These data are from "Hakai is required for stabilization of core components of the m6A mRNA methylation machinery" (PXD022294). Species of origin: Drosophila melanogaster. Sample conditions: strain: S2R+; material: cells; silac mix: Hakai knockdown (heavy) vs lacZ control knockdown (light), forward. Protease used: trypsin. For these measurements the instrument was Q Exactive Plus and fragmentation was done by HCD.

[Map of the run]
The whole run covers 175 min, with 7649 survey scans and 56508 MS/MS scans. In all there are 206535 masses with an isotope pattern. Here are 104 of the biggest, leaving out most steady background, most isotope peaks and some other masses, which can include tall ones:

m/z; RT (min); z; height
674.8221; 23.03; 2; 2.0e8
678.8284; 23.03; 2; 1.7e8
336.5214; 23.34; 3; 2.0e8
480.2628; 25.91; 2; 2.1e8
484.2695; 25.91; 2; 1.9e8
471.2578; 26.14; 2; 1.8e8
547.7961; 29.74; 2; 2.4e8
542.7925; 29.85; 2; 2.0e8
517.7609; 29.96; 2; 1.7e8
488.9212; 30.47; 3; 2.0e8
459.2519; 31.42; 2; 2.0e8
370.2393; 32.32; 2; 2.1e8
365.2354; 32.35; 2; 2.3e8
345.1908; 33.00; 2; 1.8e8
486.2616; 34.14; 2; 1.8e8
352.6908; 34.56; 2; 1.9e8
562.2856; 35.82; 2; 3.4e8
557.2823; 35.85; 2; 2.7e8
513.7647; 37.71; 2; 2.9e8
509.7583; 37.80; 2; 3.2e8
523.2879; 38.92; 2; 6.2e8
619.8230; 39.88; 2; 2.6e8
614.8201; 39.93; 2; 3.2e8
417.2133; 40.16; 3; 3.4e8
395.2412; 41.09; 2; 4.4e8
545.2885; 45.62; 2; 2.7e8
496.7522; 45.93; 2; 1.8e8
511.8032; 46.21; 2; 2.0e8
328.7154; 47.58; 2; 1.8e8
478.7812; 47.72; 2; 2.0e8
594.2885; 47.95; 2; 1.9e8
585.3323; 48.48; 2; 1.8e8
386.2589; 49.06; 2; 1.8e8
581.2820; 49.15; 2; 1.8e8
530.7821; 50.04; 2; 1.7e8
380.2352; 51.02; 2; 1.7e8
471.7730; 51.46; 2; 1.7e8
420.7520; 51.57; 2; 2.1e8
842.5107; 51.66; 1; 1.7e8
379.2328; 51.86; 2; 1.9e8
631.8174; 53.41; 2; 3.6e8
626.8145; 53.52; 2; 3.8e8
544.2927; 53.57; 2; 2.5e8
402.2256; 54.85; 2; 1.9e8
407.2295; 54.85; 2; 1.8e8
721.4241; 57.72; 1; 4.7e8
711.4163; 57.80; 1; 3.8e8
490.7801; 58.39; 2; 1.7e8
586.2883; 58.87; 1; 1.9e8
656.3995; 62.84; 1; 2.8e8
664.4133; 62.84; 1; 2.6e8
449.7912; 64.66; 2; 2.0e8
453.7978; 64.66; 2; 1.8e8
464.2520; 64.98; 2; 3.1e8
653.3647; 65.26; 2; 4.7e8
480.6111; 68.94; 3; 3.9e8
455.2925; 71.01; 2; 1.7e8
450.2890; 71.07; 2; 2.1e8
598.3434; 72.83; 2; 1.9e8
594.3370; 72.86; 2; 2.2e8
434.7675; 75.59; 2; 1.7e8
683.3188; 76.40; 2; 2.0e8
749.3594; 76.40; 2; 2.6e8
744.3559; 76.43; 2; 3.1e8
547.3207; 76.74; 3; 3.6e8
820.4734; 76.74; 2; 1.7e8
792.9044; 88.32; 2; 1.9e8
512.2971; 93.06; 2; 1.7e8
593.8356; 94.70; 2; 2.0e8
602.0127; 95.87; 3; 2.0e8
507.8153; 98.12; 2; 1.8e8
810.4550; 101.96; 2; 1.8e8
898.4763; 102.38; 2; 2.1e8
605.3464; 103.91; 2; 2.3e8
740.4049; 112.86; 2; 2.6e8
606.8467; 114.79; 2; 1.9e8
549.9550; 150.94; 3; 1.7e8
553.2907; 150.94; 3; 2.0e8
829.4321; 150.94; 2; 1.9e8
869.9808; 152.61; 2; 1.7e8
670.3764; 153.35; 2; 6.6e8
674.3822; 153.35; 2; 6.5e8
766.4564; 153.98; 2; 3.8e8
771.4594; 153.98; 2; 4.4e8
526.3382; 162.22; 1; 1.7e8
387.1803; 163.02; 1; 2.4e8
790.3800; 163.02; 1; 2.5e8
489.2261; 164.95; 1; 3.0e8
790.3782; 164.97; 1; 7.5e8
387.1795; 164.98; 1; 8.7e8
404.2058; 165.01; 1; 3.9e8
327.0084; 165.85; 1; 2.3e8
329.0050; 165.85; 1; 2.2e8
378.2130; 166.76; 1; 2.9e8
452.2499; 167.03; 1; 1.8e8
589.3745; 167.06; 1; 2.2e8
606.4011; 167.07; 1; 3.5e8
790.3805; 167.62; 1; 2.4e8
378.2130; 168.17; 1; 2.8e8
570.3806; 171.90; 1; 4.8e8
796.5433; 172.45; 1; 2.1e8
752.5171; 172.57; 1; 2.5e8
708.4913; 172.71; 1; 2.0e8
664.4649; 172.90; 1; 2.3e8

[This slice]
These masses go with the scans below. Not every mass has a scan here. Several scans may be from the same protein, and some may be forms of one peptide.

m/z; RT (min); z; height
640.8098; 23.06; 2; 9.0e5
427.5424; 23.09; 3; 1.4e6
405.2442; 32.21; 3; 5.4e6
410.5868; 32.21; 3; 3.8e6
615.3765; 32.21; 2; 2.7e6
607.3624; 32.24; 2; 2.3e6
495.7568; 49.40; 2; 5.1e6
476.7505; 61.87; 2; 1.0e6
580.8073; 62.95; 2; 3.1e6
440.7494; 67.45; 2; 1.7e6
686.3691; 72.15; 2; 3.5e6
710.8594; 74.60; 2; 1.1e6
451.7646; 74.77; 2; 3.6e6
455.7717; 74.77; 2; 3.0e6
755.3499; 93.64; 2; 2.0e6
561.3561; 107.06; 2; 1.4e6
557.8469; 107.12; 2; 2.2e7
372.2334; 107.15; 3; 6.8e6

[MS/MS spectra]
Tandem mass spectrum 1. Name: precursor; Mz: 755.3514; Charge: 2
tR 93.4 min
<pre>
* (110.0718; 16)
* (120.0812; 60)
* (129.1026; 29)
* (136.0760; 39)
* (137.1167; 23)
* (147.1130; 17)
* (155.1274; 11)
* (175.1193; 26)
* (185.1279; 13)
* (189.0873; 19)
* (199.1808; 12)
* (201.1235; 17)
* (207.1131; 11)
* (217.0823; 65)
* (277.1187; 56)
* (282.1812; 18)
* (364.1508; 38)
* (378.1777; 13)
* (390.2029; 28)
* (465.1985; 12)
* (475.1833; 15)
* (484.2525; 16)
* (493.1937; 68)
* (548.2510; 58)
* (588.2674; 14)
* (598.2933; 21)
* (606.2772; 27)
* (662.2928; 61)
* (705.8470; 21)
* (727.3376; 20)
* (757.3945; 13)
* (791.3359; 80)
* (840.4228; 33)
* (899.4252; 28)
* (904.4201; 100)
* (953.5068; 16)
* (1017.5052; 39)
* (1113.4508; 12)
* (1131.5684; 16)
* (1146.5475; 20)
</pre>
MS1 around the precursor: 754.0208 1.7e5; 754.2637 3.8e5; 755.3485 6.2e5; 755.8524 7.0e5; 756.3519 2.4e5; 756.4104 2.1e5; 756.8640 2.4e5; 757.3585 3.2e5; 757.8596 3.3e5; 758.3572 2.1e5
Putative IDs:
#1 SEFEILENPEM(+15.99)R | very high, 99%
Fragment ions:
* 904.4201 = y7
* 791.3359 = y6
* 493.1937 = b4
* 217.0823 = b2
* 662.2928 = y5
* 120.0812 = imm. F
* 548.2510 = y4
* 277.1187 = int EF
* 1017.5052 = y8
* 364.1508 = b3
* 840.4228 = y7-CH4SO
* 390.2029 = int FEI
* 606.2772 = b5
* 175.1193 = y1
* 598.2933 = y5-CH4SO
* 1146.5475 = y9
* 727.3376 = y6-CH4SO
* 189.0873 = a2
* 484.2525 = y4-CH4SO
* 953.5068 = y8-CH4SO
* 475.1833 = b4-H2O
* 588.2674 = b5-H2O
* 465.1985 = a4

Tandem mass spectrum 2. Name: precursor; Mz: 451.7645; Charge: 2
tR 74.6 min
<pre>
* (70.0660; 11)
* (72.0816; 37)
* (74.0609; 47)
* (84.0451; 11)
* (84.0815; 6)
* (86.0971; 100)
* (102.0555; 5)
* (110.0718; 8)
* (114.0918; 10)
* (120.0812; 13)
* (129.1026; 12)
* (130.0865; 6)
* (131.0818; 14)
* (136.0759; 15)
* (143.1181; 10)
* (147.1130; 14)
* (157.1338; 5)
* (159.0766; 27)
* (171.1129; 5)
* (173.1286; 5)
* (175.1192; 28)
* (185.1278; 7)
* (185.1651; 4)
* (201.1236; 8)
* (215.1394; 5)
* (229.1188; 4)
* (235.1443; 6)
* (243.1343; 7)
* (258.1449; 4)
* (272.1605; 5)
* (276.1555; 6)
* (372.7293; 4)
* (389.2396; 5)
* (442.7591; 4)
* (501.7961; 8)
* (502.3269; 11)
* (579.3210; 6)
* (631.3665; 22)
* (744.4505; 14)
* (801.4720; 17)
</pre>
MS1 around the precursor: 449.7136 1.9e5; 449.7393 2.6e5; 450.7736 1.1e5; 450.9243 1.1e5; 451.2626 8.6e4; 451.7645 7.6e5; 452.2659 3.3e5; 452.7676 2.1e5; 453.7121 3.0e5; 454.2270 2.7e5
Putative IDs:
#1 TGLELLEK | very high, 99%
Fragment ions:
* 86.0971 = imm. L/I
* 74.0609 = a1
* 159.0766 = b2
* 631.3665 = y5
* 801.4720 = y7
* 131.0818 = a2
* 147.1130 = y1
* 744.4505 = y6
* 129.1026 = y1-H2O
* 84.0451 = imm. E-H2O
* 502.3269 = y4
* 143.1181 = int GL-CO
* 243.1343 = int LE
* 130.0865 = y1-NH3
* 84.0815 = imm. K-NH3
* 276.1555 = y2
* 171.1129 = int GL
* 272.1605 = b3
* 215.1394 = int LE-CO
* 102.0555 = imm. E
* 389.2396 = y3
* 442.7591 = precursor-H2O 2+
* 372.7293 = y6 2+
* 258.1449 = y2-H2O

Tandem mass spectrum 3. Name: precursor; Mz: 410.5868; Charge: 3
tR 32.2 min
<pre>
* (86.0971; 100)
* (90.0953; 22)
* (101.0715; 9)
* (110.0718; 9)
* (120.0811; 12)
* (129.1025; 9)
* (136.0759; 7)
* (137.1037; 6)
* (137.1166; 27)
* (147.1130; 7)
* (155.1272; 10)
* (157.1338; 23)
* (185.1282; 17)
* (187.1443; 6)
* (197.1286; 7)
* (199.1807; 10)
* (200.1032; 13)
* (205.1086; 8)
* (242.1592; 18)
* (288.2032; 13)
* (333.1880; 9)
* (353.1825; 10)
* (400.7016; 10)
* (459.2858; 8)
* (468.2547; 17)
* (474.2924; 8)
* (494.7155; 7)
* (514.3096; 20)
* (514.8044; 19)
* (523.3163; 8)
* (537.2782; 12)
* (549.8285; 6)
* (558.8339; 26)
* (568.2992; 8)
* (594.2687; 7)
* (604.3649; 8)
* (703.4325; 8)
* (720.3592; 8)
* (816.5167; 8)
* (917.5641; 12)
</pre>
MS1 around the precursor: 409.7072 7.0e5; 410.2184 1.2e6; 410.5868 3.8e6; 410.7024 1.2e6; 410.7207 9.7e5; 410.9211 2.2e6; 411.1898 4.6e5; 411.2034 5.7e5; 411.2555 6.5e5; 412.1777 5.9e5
Putative IDs:
#1 LAQTLVK(+8.01)PESK(+8.01) | very high, 99%
Fragment ions:
* 86.0971 = imm. L/I
* 137.1166 = y1-H2O
* 558.8339 = y10 2+
* 157.1338 = a2
* 514.3096 = y9-H2O 2+
* 514.8044 = y9-NH3 2+
* 242.1592 = y2
* 468.2547 = y4
* 185.1282 = b2
* 200.1032 = int AQ
* 917.5641 = y8
* 155.1272 = y1
* 101.0715 = imm. Q
* 459.2858 = y8 2+
* 703.4325 = y6
* 604.3649 = y5
* 523.3163 = y9 2+
* 816.5167 = y7
* 549.8285 = y10-H2O 2+

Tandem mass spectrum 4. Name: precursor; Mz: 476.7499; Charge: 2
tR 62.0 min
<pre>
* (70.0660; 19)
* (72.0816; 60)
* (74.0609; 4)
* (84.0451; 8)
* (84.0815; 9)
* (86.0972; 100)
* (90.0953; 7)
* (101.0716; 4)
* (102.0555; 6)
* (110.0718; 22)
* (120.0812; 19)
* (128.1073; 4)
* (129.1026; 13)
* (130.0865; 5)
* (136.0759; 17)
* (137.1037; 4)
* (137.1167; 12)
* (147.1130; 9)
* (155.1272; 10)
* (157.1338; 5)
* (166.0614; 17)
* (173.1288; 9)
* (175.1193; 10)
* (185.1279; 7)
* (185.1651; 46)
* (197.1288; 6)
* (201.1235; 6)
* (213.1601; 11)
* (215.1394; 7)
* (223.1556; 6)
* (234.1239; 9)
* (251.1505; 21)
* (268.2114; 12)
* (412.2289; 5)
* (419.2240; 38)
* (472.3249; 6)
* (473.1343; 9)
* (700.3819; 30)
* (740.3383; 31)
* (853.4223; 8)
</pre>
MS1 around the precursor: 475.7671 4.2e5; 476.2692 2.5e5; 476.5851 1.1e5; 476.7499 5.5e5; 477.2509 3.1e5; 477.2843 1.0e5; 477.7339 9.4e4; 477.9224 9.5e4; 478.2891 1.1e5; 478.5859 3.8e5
Putative IDs:
#1 VIC(+125.05)EDLK(+8.01) | low, 55%
Fragment ions:
* 86.0972 = imm. L/I
* 72.0816 = imm. V
* 185.1651 = a2
* 740.3383 = y5
* 137.1167 = y1-H2O
* 268.2114 = y2
* 213.1601 = b2
* 155.1272 = y1
* 473.1343 = int C(+125.05)ED
* 853.4223 = y6
* 84.0451 = imm. E-H2O
* 102.0555 = imm. E

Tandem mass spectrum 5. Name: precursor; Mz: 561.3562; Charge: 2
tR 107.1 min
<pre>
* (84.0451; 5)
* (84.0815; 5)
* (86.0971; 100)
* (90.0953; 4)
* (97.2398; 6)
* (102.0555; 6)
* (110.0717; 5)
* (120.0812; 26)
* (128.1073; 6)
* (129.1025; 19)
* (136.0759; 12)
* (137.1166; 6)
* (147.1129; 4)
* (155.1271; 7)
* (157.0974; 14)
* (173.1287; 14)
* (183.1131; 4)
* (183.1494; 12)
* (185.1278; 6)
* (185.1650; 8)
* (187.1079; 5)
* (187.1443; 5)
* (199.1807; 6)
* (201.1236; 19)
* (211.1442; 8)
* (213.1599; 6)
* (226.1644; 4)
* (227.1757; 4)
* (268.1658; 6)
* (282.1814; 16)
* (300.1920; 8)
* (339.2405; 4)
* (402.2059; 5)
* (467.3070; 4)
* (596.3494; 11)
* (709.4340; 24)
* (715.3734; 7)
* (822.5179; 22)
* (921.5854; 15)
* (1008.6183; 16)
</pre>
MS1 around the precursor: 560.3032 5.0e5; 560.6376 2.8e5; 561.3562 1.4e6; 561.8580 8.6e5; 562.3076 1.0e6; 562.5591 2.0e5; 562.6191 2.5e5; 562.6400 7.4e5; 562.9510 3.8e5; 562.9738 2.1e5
Putative IDs:
#1 ISVLLEQLAK(+8.01) | very high, 99%
Fragment ions:
* 86.0971 = imm. L/I
* 709.4340 = y6
* 822.5179 = y7
* 201.1236 = b2
* 282.1814 = b3-H2O
* 1008.6183 = y9
* 921.5854 = y8
* 173.1287 = a2
* 596.3494 = y5
* 300.1920 = b3
* 185.1650 = int VL-CO
* 155.1271 = y1
* 137.1166 = y1-H2O
* 199.1807 = int LL-CO
* 102.0555 = imm. E
* 213.1599 = int VL
* 185.1278 = int LA
* 187.1079 = int SV
* 84.0451 = imm. E-H2O
* 226.1644 = y2
* 227.1757 = int LL
* 467.3070 = y4
* 183.1131 = b2-H2O

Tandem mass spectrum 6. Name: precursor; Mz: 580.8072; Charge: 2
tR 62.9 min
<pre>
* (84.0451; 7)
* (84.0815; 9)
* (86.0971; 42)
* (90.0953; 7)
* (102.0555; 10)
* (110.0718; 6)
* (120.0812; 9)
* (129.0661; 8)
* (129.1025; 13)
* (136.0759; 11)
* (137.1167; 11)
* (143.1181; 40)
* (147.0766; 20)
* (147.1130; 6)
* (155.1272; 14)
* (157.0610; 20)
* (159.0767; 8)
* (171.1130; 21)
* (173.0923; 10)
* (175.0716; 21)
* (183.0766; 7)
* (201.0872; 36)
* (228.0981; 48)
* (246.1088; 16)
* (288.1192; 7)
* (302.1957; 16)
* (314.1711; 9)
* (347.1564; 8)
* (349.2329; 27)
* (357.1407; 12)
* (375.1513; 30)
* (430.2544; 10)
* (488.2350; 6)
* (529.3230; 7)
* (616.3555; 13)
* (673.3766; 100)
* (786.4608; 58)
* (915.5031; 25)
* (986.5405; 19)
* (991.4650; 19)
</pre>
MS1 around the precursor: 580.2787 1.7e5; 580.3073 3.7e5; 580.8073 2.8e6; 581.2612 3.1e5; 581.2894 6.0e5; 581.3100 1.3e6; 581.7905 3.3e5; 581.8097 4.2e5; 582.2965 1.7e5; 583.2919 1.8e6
Putative IDs:
#1 SSAELGSVQFK(+8.01) | very high, 99%
Fragment ions:
* 673.3766 = y6
* 786.4608 = y7
* 228.0981 = b3-H2O
* 86.0971 = imm. L/I
* 143.1181 = int LG-CO
* 201.0872 = int AE
* 375.1513 = b4
* 915.5031 = y8
* 175.0716 = b2
* 171.1130 = int LG
* 147.0766 = a2
* 157.0610 = b2-H2O
* 986.5405 = y9
* 246.1088 = b3
* 302.1957 = y2
* 155.1272 = y1
* 616.3555 = y5
* 357.1407 = b4-H2O
* 137.1167 = y1-H2O
* 102.0555 = imm. E
* 173.0923 = int AE-CO
* 430.2544 = y3
* 120.0812 = imm. F
* 314.1711 = int AEL
* 159.0767 = int SA
* 347.1564 = a4
* 84.0451 = imm. E-H2O
* 288.1192 = int SAE
* 183.0766 = int AE-H2O
* 529.3230 = y4
* 488.2350 = b5

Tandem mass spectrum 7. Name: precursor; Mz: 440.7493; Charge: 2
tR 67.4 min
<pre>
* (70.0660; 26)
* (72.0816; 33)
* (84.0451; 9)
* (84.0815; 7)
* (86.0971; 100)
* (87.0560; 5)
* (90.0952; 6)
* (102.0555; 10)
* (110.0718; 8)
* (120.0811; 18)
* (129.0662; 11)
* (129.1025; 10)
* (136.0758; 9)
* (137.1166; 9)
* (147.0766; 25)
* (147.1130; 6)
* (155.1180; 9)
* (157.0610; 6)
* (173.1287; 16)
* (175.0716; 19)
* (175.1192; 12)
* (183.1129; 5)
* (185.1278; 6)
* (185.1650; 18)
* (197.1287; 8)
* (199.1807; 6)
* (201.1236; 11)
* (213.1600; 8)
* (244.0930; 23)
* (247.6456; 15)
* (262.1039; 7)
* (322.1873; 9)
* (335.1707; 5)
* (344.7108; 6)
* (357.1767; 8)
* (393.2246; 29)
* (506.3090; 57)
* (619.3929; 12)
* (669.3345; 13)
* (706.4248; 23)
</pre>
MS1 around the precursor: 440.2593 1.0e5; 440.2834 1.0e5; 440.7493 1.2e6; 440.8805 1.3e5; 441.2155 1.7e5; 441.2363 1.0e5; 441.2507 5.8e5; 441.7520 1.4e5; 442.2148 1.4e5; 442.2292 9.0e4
Putative IDs:
#1 SSSIIAFR | very high, 99%
Fragment ions:
* 86.0971 = imm. L/I
* 506.3090 = y4
* 393.2246 = y3
* 147.0766 = a2
* 706.4248 = y6
* 244.0930 = b3-H2O
* 175.0716 = b2
* 120.0811 = imm. F
* 173.1287 = int SI-CO
* 619.3929 = y5
* 175.1192 = y1
* 201.1236 = int SI
* 322.1873 = y2
* 357.1767 = b4-H2O
* 262.1039 = b3
* 185.1278 = int IA
* 344.7108 = y6-H2O 2+
* 157.0610 = b2-H2O
* 183.1129 = int SI-H2O

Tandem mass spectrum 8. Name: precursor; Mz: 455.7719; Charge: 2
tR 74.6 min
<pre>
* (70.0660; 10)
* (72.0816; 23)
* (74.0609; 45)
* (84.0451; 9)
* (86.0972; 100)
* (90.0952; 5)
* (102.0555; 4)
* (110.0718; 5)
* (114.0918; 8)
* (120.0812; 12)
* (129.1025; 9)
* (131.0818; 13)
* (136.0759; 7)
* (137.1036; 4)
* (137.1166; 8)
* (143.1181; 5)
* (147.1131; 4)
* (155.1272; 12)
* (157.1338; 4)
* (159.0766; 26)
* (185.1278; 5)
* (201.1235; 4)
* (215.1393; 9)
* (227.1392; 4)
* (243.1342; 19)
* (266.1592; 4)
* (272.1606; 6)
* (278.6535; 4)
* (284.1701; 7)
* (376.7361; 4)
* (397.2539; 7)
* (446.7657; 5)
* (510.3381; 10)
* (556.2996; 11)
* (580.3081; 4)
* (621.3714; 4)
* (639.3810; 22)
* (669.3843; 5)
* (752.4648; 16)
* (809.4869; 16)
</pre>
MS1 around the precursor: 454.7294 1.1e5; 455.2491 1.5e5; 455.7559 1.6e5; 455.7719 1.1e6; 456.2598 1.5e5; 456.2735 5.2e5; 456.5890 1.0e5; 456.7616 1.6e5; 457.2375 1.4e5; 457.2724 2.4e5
Against scan 2, the neutral mass is about 8.01 Da heavier. Shared peaks include that scan's b2 and b3. Moved by the same mass: scan 2's y1 to 155.1272, y2 to 284.1701, y3 to 397.2539, y4 to 510.3381, y5 to 639.3810.
Putative IDs:
#1 TGLELLEK(+8.01) | very high, 99%
Fragment ions:
* 86.0972 = imm. L/I
* 74.0609 = a1
* 159.0766 = b2
* 639.3810 = y5
* 243.1342 = int LE
* 752.4648 = y6
* 809.4869 = y7
* 131.0818 = a2
* 155.1272 = y1
* 510.3381 = y4
* 215.1393 = int LE-CO
* 84.0451 = imm. E-H2O
* 137.1166 = y1-H2O
* 397.2539 = y3
* 284.1701 = y2
* 272.1606 = b3
* 446.7657 = precursor-H2O 2+
* 102.0555 = imm. E
* 266.1592 = y2-H2O
* 621.3714 = y5-H2O
* 376.7361 = y6 2+

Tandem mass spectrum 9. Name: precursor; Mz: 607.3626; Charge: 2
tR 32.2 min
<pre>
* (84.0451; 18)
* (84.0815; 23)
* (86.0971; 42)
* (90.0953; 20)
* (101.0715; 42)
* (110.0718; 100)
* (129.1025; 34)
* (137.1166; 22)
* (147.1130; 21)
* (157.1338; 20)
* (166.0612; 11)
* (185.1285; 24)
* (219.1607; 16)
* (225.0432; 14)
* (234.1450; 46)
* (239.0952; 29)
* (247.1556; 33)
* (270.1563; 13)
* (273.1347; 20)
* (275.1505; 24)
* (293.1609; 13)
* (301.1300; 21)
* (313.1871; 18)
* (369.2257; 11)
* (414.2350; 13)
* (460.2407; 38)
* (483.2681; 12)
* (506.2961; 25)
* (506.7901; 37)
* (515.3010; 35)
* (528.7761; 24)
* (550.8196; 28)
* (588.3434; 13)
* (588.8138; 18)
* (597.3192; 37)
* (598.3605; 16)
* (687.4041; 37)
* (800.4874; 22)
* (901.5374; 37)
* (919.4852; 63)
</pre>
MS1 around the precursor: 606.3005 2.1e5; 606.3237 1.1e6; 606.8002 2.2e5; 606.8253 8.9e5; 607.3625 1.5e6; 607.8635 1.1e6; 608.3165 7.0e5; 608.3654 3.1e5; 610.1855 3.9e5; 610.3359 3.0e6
Against scan 3, this peptide measures about 16.03 Da lighter. Shared peaks include that scan's b2. Moved by the same mass, divided by the ion's charge: that scan's y6 to 687.4041, y7 to 800.4874, y8 to 901.5374, y9 2+ to 515.3010, y10 2+ to 550.8196.
Putative IDs:
#1 LAQTLVKPESK | very high, 99%
Fragment ions:
* 234.1450 = y2
* 86.0971 = imm. L/I
* 101.0715 = imm. Q
* 460.2407 = y4
* 506.7901 = y9-NH3 2+
* 901.5374 = y8
* 687.4041 = y6
* 515.3010 = y9 2+
* 129.1025 = y1-H2O
* 550.8196 = y10 2+
* 506.2961 = y9-H2O 2+
* 185.1285 = b2
* 84.0815 = imm. K-NH3
* 800.4874 = y7
* 147.1130 = y1
* 157.1338 = a2
* 313.1871 = b3
* 84.0451 = imm. E-H2O
* 598.3605 = precursor-H2O 2+
* 414.2350 = b4

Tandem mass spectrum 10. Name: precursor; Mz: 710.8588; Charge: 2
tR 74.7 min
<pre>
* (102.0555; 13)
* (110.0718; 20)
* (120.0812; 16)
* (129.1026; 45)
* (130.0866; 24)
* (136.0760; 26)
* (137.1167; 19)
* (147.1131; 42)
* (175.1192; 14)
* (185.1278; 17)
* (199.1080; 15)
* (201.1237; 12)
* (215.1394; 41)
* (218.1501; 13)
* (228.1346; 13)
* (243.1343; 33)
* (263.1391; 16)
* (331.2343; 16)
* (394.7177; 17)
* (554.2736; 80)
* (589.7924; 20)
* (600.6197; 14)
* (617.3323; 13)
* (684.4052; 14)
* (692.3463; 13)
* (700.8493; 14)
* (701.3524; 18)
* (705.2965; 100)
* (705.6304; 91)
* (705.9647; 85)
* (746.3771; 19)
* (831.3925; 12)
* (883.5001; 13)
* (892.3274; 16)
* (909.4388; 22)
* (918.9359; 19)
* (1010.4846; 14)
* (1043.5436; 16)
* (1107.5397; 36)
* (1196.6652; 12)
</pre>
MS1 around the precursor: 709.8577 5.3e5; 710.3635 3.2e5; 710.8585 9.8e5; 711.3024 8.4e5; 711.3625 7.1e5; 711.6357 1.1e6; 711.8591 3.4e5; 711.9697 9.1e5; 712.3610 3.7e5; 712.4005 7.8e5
Putative IDs:
#1 EIAPTYETALM(+15.99)R(+10.01) | very high, 99%
Fragment ions:
* 554.2736 = y9 2+
* 215.1394 = a2
* 1107.5397 = y9
* 243.1343 = b2
* 136.0760 = imm. Y
* 909.4388 = y7
* 589.7924 = y10 2+
* 746.3771 = y6
* 185.1278 = y1
* 1043.5436 = y9-CH4SO
* 1010.4846 = y8
* 617.3323 = y5
* 102.0555 = a1

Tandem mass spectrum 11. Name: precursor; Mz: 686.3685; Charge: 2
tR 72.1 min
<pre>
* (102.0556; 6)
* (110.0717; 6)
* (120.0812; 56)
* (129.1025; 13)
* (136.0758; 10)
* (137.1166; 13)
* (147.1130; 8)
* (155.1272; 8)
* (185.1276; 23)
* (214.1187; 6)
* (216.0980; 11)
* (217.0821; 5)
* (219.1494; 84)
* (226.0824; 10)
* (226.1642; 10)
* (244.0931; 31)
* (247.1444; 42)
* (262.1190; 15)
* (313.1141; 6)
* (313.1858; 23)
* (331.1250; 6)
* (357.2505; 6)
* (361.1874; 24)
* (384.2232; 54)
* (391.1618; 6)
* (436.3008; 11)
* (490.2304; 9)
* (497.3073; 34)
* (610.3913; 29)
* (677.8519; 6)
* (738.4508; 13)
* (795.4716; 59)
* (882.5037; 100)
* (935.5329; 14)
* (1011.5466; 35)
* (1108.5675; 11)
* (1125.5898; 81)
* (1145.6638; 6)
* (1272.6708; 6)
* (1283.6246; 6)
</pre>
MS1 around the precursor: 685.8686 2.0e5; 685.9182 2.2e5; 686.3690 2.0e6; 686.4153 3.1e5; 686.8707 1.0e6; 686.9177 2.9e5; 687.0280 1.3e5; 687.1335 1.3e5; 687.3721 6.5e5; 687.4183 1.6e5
Putative IDs:
#1 VFNESGQLLAQR(+10.01) | very high, 99%
Fragment ions:
* 882.5037 = y8
* 219.1494 = a2
* 1125.5898 = y10
* 795.4716 = y7
* 120.0812 = imm. F
* 384.2232 = y3
* 247.1444 = b2
* 1011.5466 = y9
* 497.3073 = y4
* 244.0931 = int NE
* 610.3913 = y5
* 361.1874 = b3
* 313.1858 = y2
* 185.1276 = y1
* 262.1190 = int FN
* 738.4508 = y6
* 1108.5675 = y10-NH3
* 216.0980 = int NE-CO
* 226.0824 = int NE-H2O
* 490.2304 = b4
* 677.8519 = precursor-NH3 2+
* 391.1618 = int FNE
* 331.1250 = int NES
* 102.0556 = imm. E
* 313.1141 = int NES-H2O
* 217.0821 = int ES

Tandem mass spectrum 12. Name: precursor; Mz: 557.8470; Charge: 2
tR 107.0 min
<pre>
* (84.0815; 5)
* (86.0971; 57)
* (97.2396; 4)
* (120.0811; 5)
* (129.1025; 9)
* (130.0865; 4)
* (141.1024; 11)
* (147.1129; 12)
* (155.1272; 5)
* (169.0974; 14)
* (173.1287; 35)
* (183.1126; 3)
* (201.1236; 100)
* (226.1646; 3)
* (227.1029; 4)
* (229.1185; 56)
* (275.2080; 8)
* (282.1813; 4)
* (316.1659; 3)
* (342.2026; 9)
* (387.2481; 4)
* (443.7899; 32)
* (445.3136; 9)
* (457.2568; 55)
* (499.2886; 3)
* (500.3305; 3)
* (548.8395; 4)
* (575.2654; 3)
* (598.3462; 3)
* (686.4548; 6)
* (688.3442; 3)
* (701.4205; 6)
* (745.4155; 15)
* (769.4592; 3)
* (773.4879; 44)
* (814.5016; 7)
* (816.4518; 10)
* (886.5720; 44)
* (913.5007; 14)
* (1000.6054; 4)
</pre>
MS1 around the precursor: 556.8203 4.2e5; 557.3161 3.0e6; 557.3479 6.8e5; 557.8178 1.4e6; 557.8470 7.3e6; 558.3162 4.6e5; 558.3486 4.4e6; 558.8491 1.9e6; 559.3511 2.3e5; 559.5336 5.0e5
Putative IDs:
#1 ISVLLEQLAK picked at isotope +1 | high, 90%
Fragment ions:
* 201.1236 = b2
* 86.0971 = imm. L/I
* 173.1287 = a2
* 147.1129 = y1
* 129.1025 = y1-H2O
* 814.5016 = y7
* 701.4205 = y6
* 84.0815 = imm. K-NH3
* 282.1813 = b3-H2O
* 130.0865 = y1-NH3
* 548.8395 = precursor-NH3 2+
* 1000.6054 = y9
* 183.1126 = b2-H2O

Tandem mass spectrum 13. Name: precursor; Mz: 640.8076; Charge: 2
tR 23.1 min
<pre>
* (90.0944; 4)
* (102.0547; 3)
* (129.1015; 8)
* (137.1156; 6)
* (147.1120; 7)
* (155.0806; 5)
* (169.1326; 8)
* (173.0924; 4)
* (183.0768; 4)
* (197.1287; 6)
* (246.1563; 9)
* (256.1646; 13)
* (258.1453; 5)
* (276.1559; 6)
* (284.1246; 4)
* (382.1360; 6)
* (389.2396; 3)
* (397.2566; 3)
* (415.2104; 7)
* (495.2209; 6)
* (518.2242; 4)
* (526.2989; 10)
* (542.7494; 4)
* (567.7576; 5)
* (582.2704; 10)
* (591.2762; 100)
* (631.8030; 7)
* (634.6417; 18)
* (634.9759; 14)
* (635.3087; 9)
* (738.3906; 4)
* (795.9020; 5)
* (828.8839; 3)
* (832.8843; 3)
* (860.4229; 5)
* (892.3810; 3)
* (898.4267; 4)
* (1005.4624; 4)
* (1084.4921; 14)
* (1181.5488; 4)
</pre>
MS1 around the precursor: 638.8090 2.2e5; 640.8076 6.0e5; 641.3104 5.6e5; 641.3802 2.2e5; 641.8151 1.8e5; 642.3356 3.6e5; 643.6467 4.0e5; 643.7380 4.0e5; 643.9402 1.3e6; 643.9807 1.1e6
Putative IDs:
#1 VPGEEQDHIEK | high, 90%
Fragment ions:
* 591.2762 = y10 2+
* 1084.4921 = y9
* 582.2704 = y10-H2O 2+
* 526.2989 = y4
* 169.1326 = a2
* 129.1015 = y1-H2O
* 147.1120 = y1
* 631.8030 = precursor-H2O 2+
* 276.1559 = y2
* 197.1287 = b2
* 495.2209 = int DHIE
* 567.7576 = b10 2+
* 258.1453 = y2-H2O
* 155.0806 = int PG
* 898.4267 = y7
* 542.7494 = y9 2+
* 1181.5488 = y10
* 284.1246 = int PGE
* 1005.4624 = b9
* 102.0547 = imm. E
* 892.3810 = b8
* 389.2396 = y3

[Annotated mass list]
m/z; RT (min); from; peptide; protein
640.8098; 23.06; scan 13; VPGEEQDHIEK; CROT
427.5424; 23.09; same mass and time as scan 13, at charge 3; VPGEEQDHIEK; CROT
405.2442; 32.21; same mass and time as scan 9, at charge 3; LAQTLVKPESK; nesd
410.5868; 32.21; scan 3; LAQTLVK(+8.01)PESK(+8.01); nesd
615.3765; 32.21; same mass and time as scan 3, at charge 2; LAQTLVK(+8.01)PESK(+8.01); nesd
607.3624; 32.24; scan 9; LAQTLVKPESK; nesd
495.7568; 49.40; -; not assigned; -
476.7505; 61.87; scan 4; VIC(+125.05)EDLK(+8.01) (uncertain); nesd, if the peptide is right
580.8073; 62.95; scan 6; SSAELGSVQFK(+8.01); nesd
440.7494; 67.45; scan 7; SSSIIAFR; CROT
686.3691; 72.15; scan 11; VFNESGQLLAQR(+10.01); nesd
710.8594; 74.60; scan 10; EIAPTYETALM(+15.99)R(+10.01); CROT
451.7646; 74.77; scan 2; TGLELLEK; nesd
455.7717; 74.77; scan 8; TGLELLEK(+8.01); nesd
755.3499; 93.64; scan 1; SEFEILENPEM(+15.99)R; nesd
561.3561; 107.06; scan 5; ISVLLEQLAK(+8.01); CROT
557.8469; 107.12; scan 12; ISVLLEQLAK picked at isotope +1; CROT
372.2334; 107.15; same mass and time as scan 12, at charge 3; ISVLLEQLAK picked at isotope +1; CROT

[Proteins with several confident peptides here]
- Scans 1, 2, 3, 6, 8, 9 and 11: 5 peptides of Protein nessun dorma (nesd, Q9VIP0). These scans cover residues 259-270, 323-333, 482-492, 496-503 and 570-581 of its 602 residues. Scan 4 may belong here too.
- Scans 5, 7, 10, 12 and 13: 4 peptides of Carnitine O-octanoyltransferase, isoform A (CROT, Q9VB02). These scans cover residues 173-183, 312-319, 436-447 and 605-614 of its 618 residues.